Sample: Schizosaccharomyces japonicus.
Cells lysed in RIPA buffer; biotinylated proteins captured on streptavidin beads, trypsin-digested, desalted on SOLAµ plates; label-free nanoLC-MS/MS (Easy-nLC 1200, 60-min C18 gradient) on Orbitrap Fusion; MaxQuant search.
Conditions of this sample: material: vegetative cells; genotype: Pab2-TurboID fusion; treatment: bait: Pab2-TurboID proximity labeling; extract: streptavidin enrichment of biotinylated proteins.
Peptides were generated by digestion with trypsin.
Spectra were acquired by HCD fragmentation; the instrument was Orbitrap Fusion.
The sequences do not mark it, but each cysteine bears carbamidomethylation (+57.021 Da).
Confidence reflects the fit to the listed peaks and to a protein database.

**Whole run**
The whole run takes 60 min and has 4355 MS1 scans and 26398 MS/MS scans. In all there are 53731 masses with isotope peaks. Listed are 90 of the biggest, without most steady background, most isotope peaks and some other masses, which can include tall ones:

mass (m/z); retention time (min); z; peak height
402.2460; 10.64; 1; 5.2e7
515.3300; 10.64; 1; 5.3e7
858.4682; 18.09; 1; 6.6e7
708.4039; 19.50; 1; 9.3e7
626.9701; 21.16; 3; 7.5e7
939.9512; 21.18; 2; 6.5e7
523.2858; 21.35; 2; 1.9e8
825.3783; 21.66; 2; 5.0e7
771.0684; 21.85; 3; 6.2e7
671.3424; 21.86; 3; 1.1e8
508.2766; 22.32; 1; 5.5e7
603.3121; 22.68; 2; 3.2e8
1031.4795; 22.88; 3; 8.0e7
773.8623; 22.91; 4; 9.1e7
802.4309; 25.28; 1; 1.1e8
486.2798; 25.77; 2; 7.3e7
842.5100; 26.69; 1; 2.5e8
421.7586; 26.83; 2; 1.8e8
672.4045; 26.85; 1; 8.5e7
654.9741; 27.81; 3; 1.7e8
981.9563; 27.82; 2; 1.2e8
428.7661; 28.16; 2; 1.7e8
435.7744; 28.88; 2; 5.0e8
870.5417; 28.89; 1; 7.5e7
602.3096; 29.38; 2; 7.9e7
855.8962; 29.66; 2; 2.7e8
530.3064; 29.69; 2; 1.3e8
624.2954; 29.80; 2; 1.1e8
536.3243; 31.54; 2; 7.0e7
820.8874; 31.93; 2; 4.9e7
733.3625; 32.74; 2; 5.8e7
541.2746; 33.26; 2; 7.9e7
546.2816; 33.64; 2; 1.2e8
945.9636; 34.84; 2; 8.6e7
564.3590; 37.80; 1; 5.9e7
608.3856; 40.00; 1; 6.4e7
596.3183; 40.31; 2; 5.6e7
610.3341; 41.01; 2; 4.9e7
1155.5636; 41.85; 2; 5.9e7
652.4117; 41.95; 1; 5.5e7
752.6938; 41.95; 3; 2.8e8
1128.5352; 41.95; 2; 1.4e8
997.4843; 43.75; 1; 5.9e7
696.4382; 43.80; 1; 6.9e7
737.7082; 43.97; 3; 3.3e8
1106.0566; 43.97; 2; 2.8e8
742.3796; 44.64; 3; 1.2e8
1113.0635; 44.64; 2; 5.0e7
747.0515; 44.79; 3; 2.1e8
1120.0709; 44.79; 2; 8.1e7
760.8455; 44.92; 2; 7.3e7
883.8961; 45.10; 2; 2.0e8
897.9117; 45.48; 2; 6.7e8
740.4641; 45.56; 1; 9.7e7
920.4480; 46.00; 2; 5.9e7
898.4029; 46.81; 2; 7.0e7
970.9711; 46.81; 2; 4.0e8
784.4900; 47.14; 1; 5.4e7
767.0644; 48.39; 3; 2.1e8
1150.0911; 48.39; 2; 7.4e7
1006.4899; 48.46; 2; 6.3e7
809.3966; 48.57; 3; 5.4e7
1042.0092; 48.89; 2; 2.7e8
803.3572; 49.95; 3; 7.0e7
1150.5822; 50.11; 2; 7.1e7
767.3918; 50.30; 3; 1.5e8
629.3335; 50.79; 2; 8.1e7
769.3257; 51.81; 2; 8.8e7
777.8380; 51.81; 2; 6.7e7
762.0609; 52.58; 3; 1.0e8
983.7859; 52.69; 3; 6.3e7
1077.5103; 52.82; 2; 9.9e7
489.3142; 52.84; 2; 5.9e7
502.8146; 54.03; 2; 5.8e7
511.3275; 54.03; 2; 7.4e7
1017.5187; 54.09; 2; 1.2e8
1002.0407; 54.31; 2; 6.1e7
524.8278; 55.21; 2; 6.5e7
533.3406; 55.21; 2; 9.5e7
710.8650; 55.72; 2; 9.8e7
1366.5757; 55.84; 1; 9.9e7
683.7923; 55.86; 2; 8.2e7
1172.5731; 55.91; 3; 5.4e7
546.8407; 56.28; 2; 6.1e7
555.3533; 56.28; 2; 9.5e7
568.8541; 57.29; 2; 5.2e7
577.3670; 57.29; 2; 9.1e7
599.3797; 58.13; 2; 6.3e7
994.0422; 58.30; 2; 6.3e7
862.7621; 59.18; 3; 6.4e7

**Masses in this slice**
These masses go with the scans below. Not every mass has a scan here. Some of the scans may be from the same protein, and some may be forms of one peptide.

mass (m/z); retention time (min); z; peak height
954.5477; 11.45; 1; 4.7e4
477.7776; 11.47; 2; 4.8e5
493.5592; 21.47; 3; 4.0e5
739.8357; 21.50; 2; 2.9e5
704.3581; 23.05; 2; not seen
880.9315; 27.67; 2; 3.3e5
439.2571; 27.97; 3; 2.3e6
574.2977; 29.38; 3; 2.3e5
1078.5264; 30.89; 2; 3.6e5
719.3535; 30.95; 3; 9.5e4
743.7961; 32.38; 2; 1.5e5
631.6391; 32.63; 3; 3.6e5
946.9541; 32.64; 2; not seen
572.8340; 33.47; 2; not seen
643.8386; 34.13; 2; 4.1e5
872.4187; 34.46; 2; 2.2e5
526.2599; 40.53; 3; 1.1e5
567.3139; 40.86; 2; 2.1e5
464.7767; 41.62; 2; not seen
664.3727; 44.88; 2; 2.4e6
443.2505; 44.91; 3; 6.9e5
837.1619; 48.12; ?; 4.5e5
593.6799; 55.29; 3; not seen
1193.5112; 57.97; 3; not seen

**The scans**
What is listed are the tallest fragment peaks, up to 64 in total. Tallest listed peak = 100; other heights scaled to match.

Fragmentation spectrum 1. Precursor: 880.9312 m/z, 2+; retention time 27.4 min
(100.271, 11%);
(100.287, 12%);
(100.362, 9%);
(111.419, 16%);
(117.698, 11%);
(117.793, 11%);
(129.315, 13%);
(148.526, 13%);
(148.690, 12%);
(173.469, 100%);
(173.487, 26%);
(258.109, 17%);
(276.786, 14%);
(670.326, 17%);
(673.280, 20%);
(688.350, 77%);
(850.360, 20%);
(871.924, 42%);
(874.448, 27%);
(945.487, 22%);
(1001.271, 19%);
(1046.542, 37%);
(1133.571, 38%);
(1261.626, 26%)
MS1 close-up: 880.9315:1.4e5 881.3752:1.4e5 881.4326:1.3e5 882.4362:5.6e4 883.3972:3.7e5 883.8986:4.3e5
Call: QEEIQSTASVPEDTVK, probability 0.90
Source protein: Nucleoporin Nup146 (nup146, B6JX88)
Fragment matches:
- 258.109: b2
- 688.350: y6
- 871.924: parent-H2O++
- 874.448: y8
- 945.487: y9
- 1046.542: y10
- 1133.571: y11
- 1261.626: y12

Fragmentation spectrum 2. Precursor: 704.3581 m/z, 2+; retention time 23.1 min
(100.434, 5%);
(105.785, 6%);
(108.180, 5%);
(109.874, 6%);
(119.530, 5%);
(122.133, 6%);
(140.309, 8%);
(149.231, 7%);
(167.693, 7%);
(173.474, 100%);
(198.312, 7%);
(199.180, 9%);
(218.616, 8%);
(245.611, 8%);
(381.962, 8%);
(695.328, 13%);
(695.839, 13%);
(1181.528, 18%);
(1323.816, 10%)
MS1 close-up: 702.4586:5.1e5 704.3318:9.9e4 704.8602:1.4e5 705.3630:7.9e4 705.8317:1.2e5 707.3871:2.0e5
Call: unidentified

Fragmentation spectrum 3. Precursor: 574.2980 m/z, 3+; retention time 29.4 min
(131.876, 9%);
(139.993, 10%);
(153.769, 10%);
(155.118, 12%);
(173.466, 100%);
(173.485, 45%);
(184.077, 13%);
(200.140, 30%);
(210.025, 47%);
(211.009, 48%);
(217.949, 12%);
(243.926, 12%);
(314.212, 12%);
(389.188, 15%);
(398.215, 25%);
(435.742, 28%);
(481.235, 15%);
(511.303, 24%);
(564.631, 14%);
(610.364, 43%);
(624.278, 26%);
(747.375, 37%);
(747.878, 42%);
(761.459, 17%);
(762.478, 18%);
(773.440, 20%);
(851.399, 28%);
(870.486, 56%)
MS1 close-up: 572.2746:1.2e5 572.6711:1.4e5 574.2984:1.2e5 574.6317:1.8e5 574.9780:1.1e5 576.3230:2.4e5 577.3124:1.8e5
Call: NLSGHNIDPYVIHGGK, probability 0.90
Source protein: Methionine aminopeptidase (fma2, T0TB01)
Fragment matches:
- 200.140: a2
- 398.215: y4
- 435.742: y8++
- 511.303: y5
- 610.364: y6
- 747.375: y14++
- 747.878: y14++ isotope
- 773.440: y7
- 851.399: b8
- 870.486: y8

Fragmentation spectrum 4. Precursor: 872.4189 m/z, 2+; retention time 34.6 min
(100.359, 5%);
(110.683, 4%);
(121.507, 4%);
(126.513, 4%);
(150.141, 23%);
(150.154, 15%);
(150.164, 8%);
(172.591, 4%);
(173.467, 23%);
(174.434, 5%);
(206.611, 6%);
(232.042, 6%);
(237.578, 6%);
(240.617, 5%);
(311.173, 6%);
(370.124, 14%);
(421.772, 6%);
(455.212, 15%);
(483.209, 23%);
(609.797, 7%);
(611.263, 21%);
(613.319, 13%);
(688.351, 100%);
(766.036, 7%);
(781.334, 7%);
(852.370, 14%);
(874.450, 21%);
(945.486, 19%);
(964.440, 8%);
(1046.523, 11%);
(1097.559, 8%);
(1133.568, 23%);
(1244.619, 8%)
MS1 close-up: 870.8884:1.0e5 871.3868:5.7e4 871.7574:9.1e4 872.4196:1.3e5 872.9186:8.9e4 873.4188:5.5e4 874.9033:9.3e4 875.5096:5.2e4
Against scan 1, this peptide measures about 17.02 Da lighter. The peaks in common include scan 1's y6, y8, y9, y10 and y11.
Call: [Gln->pyro-Glu]-QEEIQSTASVPEDTVK, probability 0.90
Source protein: Nucleoporin Nup146 (nup146, B6JX88)
Fragment matches:
- 370.124: b3
- 455.212: a4
- 483.209: b4
- 611.263: b5
- 688.351: y6
- 781.334: b7-H2O
- 852.370: b8-H2O
- 874.450: y8
- 945.486: y9
- 1046.523: y10
- 1133.568: y11

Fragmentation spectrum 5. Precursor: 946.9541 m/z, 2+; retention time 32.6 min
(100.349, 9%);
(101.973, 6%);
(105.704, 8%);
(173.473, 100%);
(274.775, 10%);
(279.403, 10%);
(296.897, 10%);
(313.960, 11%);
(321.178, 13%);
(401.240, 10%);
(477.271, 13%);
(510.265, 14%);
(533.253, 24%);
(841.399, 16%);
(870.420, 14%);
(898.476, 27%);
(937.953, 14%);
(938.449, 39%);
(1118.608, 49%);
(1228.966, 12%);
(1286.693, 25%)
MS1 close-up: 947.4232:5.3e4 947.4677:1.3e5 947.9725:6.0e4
Call: ESEKPTGFFHSIPDSSK, probability 0.60; else something else, probability 0.40
Source protein: Nucleoporin Nup146 (nup146, B6JX88), if the peptide is right
Fragment matches:
- 321.178: y3
- 533.253: y5
- 870.420: y8
- 937.953: parent-H2O++
- 938.449: parent-NH3++

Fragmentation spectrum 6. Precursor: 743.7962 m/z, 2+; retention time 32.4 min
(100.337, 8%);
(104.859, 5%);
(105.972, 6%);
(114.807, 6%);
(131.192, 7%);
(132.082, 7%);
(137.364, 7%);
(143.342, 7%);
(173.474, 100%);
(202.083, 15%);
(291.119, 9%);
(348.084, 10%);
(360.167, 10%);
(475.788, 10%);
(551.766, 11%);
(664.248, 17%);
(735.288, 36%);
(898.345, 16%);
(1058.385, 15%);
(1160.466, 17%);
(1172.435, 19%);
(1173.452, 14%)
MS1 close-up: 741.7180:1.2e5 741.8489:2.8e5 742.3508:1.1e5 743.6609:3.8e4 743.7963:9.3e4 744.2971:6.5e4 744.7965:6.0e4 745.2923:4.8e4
Call: SNLNCYACGSFGH, probability 0.99
Source protein: Zinc finger protein Byr3 (byr3, B6JZK3)
Fragment matches:
- 202.083: b2
- 360.167: y3
- 664.248: y6
- 735.288: y7
- 898.345: y8
- 1058.385: y9
- 1172.435: y10

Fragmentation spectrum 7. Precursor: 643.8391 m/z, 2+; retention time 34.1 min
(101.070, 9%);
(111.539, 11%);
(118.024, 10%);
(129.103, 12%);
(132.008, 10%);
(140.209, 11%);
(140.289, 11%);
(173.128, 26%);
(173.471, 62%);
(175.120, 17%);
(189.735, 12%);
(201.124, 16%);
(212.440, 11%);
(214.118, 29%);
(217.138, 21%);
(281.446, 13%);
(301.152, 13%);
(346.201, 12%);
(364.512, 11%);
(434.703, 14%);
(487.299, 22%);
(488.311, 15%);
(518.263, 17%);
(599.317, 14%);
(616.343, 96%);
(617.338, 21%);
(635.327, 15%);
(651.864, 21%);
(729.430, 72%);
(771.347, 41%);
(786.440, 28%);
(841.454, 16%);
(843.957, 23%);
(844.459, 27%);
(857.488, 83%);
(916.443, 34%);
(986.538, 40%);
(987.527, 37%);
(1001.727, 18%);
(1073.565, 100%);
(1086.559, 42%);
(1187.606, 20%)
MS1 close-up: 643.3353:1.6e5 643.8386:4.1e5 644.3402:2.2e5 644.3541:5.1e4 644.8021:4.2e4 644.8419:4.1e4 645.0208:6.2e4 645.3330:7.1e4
Call: VNSEQIEQAIR, probability 0.99
Source protein: BolA domain-containing protein (fra2, B6K2K6)
Fragment matches:
- 101.070: Q immonium
- 175.120: y1
- 214.118: b2
- 301.152: b3
- 487.299: y4
- 599.317: y5-NH3
- 616.343: y5
- 635.327: parent-NH3++
- 729.430: y6
- 857.488: y7
- 986.538: y8
- 1073.565: y9
- 1187.606: y10

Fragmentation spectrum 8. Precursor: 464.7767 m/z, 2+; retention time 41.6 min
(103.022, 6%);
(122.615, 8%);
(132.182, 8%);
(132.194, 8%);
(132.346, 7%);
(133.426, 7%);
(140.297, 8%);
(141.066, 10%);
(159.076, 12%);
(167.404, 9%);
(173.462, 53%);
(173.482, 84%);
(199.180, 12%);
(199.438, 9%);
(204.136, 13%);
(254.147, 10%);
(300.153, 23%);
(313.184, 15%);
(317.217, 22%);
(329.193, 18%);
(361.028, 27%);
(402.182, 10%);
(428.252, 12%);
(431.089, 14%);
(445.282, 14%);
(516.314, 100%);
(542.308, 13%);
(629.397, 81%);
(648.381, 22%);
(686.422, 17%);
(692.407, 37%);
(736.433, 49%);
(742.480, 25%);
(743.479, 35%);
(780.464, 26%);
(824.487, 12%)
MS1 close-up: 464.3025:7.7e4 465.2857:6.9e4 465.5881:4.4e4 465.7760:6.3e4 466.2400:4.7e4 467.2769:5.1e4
Call: ADLLAQLGK, probability 0.99
Source protein: CUE domain-containing protein Cue3 (rqt3, B6K3K1)
Fragment matches:
- 159.076: a2
- 204.136: y2
- 300.153: b3
- 313.184: int(LAQ)
- 317.217: y3
- 428.252: y4-NH3
- 445.282: y4
- 516.314: y5
- 629.397: y6
- 742.480: y7

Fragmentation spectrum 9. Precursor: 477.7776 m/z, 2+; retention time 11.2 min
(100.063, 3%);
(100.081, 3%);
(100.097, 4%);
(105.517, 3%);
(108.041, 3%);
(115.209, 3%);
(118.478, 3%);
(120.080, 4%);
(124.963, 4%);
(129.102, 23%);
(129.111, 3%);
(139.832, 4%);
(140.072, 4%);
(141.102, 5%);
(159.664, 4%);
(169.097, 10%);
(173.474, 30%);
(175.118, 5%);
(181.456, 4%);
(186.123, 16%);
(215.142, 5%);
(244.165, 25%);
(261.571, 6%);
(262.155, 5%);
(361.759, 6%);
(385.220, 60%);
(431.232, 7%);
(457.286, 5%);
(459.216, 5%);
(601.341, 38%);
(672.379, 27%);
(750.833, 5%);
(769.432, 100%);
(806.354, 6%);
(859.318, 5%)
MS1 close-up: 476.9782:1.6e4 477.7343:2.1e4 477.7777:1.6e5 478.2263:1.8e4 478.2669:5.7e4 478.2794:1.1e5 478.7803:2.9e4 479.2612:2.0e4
Call: GKPAGLNAAR, probability 0.99
Source protein: 40S ribosomal protein S23 (rps23a, B6JYH0)
Fragment matches:
- 169.097: b2-NH3
- 175.118: y1
- 186.123: b2
- 385.220: y8++
- 431.232: y4
- 601.341: y6
- 672.379: y7
- 769.432: y8

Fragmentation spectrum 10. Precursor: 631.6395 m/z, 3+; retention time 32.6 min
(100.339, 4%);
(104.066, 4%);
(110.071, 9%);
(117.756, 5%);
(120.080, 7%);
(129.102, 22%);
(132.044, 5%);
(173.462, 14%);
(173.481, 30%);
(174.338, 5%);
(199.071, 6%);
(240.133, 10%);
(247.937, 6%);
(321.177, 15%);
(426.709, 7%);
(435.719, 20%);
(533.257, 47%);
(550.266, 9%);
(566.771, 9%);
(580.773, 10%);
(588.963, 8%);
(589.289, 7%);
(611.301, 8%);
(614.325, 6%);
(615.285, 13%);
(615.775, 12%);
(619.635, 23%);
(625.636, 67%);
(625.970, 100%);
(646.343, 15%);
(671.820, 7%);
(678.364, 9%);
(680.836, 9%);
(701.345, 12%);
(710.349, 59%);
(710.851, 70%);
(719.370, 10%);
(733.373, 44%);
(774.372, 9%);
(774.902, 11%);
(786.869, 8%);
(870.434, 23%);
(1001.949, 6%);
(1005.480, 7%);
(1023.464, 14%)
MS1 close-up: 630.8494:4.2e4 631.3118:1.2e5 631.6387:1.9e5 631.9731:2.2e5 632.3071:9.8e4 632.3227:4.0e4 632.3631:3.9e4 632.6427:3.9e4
Call: ESEKPTGFFHSIPDSSK, probability 0.90
Source protein: Nucleoporin Nup146 (nup146, B6JX88)
Fragment matches:
- 110.071: H immonium
- 120.080: F immonium
- 129.102: y1-H2O
- 199.071: b2-H2O
- 321.177: y3
- 426.709: y8-H2O++
- 435.719: y8++
- 533.257: y5
- 550.266: int(PTGFF)
- 580.773: b10++
- 611.301: y11++
- 615.285: b11-H2O++
- 615.775: b11-NH3++
- 625.636: parent-H2O+++
- 625.970: parent-NH3+++
- 646.343: y6
- 671.820: b12-H2O++
- 680.836: b12++
- 701.345: y13-H2O++
- 710.349: y13++
- 710.851: y13++ isotope
- 733.373: y7
- 786.869: b14++
- 870.434: y8
- 1005.480: b9-H2O

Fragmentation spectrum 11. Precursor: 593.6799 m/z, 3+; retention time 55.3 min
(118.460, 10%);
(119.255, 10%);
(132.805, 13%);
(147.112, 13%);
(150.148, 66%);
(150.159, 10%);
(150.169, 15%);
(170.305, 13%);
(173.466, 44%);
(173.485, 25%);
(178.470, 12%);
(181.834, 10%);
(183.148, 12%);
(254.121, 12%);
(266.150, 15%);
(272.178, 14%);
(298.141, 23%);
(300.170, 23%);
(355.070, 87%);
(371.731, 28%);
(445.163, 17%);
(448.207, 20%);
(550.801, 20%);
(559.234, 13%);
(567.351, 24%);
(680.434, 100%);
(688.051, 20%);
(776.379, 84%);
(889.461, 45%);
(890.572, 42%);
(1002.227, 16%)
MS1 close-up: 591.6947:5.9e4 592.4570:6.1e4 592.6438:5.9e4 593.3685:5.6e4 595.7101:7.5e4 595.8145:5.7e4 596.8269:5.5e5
Call: KPVELLPLLSLQDADK, probability 0.90
Source protein: Nucleoporin Nup146 (nup146, B6JX88)
Fragment matches:
- 147.112: y1
- 448.207: y4
- 559.234: y5-NH3
- 567.351: b5
- 680.434: b6
- 776.379: y7
- 889.461: y8
- 890.572: b8

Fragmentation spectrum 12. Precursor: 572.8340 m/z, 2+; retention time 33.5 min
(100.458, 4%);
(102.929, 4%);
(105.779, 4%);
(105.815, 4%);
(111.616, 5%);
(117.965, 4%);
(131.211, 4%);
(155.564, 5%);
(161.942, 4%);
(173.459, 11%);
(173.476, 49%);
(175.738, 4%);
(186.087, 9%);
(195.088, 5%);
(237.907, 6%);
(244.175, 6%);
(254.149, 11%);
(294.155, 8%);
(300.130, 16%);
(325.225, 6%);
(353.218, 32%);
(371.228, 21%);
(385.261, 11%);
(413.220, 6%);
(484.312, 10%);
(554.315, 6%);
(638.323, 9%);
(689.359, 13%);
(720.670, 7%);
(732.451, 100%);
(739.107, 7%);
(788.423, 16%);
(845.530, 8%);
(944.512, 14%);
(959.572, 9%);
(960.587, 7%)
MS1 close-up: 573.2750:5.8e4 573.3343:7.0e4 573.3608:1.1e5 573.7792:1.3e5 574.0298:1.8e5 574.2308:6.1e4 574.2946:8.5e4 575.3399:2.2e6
Call: NANIPHIPLR, probability 0.90
Source protein: Methionine aminopeptidase (fma2, T0TB01)
Fragment matches:
- 186.087: b2
- 300.130: b3
- 385.261: y3
- 413.220: b4
- 732.451: y6
- 845.530: y7
- 959.572: y8

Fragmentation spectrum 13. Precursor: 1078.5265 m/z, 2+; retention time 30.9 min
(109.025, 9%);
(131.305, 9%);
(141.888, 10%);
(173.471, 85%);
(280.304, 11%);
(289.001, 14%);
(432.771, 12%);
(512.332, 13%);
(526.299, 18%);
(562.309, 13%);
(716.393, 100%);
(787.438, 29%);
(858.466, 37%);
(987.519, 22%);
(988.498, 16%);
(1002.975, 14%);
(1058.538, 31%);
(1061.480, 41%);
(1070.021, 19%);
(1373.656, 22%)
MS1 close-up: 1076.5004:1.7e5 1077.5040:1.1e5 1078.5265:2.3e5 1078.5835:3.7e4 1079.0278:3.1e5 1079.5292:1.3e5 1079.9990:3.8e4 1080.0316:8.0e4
Call: LNLNAEEGEQAEAAPAASTAAK, probability 0.90
Source protein: Methionine aminopeptidase (fma2, T0TB01)
Fragment matches:
- 526.299: b5
- 716.393: y8
- 787.438: y9
- 858.466: y10
- 987.519: y11
- 1058.538: y12
- 1070.021: parent-NH3++

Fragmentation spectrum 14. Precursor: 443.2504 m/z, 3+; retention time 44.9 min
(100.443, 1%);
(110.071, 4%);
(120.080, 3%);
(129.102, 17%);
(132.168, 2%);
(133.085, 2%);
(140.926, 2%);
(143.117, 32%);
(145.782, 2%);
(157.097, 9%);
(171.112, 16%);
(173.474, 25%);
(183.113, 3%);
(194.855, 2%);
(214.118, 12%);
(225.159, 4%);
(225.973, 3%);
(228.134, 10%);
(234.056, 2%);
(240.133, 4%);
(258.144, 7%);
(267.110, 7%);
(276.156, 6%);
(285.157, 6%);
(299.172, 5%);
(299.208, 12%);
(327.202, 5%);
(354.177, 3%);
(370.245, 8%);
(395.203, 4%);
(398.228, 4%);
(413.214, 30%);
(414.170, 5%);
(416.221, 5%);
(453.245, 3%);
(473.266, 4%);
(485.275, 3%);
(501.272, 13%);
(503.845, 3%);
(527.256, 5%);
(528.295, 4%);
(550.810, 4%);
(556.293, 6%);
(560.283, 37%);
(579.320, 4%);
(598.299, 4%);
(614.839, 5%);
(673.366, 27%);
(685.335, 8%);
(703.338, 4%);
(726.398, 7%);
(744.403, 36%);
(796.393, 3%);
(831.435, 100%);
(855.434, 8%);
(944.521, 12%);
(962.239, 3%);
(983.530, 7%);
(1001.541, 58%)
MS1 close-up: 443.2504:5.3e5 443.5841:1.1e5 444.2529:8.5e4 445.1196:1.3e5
Call: VAGVGLSALFHEK, probability 0.99
Source protein: 40S ribosomal protein S23 (rps23a, B6JYH0)
Fragment matches:
- 110.071: H immonium
- 120.080: F immonium
- 129.102: y1-H2O
- 143.117: a2
- 157.097: int(GV)
- 171.112: b2
- 214.118: int(GVG)
- 228.134: b3
- 258.144: y2-H2O
- 267.110: int(HE)
- 276.156: y2
- 285.157: int(AGVG)
- 299.208: a4
- 327.202: b4
- 395.203: y3-H2O
- 413.214: y3
- 416.221: y7++
- 501.272: y9++
- 550.810: y10++
- 560.283: y4
- 579.320: y11++
- 614.839: y12++
- 673.366: y5
- 726.398: y6-H2O
- 744.403: y6
- 831.435: y7
- 944.521: y8
- 983.530: y9-H2O
- 1001.541: y9

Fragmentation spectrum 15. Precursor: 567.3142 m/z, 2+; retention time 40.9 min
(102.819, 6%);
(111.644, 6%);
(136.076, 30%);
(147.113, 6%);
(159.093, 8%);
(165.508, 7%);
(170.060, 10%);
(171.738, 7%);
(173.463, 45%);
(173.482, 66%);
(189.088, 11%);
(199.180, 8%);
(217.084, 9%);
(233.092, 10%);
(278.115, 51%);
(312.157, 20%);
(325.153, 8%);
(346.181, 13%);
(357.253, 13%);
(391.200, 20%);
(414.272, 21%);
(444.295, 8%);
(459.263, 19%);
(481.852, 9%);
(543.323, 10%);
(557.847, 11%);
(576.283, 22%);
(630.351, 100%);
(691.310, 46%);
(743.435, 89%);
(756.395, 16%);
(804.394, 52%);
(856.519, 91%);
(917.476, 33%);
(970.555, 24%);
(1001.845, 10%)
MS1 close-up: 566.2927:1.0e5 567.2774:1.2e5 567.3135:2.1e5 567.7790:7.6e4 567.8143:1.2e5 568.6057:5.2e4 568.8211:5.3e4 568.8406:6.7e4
Call: YNLLSEGPIK, probability 0.99
Source protein: Anion transporter (oac1, B6JW98)
Fragment matches:
- 136.076: Y immonium
- 147.113: y1
- 189.088: int(SE-CO)
- 217.084: int(SE)
- 278.115: b2
- 357.253: y3
- 391.200: b3
- 414.272: y4
- 543.323: y5
- 630.351: y6
- 743.435: y7
- 856.519: y8
- 970.555: y9

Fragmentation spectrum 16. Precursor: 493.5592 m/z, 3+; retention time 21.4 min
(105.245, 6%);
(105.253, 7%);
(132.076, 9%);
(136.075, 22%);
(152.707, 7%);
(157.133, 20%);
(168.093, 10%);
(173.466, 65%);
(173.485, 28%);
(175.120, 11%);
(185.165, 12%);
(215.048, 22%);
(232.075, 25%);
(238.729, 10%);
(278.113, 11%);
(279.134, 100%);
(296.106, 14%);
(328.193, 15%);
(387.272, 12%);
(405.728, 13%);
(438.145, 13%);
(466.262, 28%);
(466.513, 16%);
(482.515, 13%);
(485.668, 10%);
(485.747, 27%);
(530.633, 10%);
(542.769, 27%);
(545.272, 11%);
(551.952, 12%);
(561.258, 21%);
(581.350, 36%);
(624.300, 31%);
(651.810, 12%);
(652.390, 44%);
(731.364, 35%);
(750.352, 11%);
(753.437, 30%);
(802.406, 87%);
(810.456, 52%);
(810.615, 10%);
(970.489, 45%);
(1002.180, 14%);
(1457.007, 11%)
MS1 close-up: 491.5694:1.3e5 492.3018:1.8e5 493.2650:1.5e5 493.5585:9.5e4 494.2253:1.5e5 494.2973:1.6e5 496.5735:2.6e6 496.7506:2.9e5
Call: ACYNCGTAGHLVR, probability 0.99
Source protein: Zinc finger protein Byr3 (byr3, B6JZK3)
Fragment matches:
- 136.075: Y immonium
- 175.120: y1
- 232.075: b2
- 387.272: y3
- 405.728: y8++
- 438.145: int(CYN)
- 485.747: y9++
- 542.769: y10++
- 581.350: y5
- 624.300: y11++
- 652.390: y6
- 753.437: y7
- 810.456: y8
- 970.489: y9

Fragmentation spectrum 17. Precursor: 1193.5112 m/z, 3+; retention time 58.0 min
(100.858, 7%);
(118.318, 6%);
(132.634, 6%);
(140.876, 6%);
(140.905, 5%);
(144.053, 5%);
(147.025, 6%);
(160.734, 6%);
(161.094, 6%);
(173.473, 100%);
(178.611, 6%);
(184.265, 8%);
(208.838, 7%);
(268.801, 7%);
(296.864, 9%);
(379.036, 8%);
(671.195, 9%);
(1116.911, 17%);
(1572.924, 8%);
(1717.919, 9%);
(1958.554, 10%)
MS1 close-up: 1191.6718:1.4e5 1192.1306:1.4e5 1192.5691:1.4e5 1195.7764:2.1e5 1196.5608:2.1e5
Call: no confident match

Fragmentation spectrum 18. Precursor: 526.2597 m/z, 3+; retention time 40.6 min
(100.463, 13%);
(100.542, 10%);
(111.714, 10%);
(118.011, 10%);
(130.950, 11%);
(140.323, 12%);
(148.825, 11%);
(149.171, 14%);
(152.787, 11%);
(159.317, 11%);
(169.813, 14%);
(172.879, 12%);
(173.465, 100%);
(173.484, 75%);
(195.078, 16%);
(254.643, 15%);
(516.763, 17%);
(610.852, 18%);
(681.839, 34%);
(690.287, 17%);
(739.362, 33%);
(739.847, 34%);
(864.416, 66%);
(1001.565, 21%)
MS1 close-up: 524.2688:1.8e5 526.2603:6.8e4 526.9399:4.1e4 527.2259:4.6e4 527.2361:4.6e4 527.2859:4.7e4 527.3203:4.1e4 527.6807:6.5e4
Call: VDFTLHPDAEFASK, probability 0.60; else something else, probability 0.40
Source protein: tRNA (guanine(26)-N(2))-dimethyltransferase (trm1, B6JWW1), if the peptide is right
Fragment matches:
- 681.839: y12++
- 739.362: y13++
- 864.416: y8

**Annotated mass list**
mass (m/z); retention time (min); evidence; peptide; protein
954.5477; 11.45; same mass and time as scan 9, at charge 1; GKPAGLNAAR; rps23a
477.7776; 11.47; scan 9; GKPAGLNAAR; rps23a
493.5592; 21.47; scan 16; ACYNCGTAGHLVR; byr3
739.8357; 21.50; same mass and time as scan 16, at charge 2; ACYNCGTAGHLVR; byr3
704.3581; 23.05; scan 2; unassigned; -
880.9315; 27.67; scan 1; QEEIQSTASVPEDTVK; nup146
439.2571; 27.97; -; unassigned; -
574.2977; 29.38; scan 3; NLSGHNIDPYVIHGGK; fma2
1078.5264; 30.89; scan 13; LNLNAEEGEQAEAAPAASTAAK; fma2
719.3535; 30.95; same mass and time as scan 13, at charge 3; LNLNAEEGEQAEAAPAASTAAK; fma2
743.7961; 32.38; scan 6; SNLNCYACGSFGH; byr3
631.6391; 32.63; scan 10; ESEKPTGFFHSIPDSSK; nup146
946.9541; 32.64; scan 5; ESEKPTGFFHSIPDSSK (uncertain); nup146, if the peptide is right
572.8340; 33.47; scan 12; NANIPHIPLR; fma2
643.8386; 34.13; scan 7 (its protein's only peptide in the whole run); VNSEQIEQAIR; fra2 (rests on one peptide)
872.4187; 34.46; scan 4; [Gln->pyro-Glu]-QEEIQSTASVPEDTVK; nup146
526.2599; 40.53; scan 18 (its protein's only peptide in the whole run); VDFTLHPDAEFASK (uncertain); trm1, if the peptide is right (rests on one peptide)
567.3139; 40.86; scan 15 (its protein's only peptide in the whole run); YNLLSEGPIK; oac1 (rests on one peptide)
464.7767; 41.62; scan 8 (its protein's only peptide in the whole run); ADLLAQLGK; rqt3 (rests on one peptide)
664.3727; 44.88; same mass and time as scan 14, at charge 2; VAGVGLSALFHEK; rps23a
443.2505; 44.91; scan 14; VAGVGLSALFHEK; rps23a
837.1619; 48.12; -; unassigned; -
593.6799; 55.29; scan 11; KPVELLPLLSLQDADK; nup146
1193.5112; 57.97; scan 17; unassigned; -

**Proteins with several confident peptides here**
- Scans 1, 4, 10 and 11: 3 peptides of Nucleoporin Nup146 (nup146, B6JX88). These scans cover residues 662-678, 780-795 and 1065-1080 of its 1349 residues. Scan 5 may belong here too.
- Scans 3, 12 and 13: 3 peptides of Methionine aminopeptidase (fma2, T0TB01). These scans cover residues 18-39, 264-279 and 323-332 of its 415 residues.
- Scans 6 and 16: 2 peptides of Zinc finger protein Byr3 (byr3, B6JZK3). These scans cover residues 31-43 and 85-97 of its 150 residues.
- Scans 9 and 14: 2 peptides of 40S ribosomal protein S23 (rps23a, B6JYH0). These scans cover residues 2-11 and 125-137 of its 143 residues.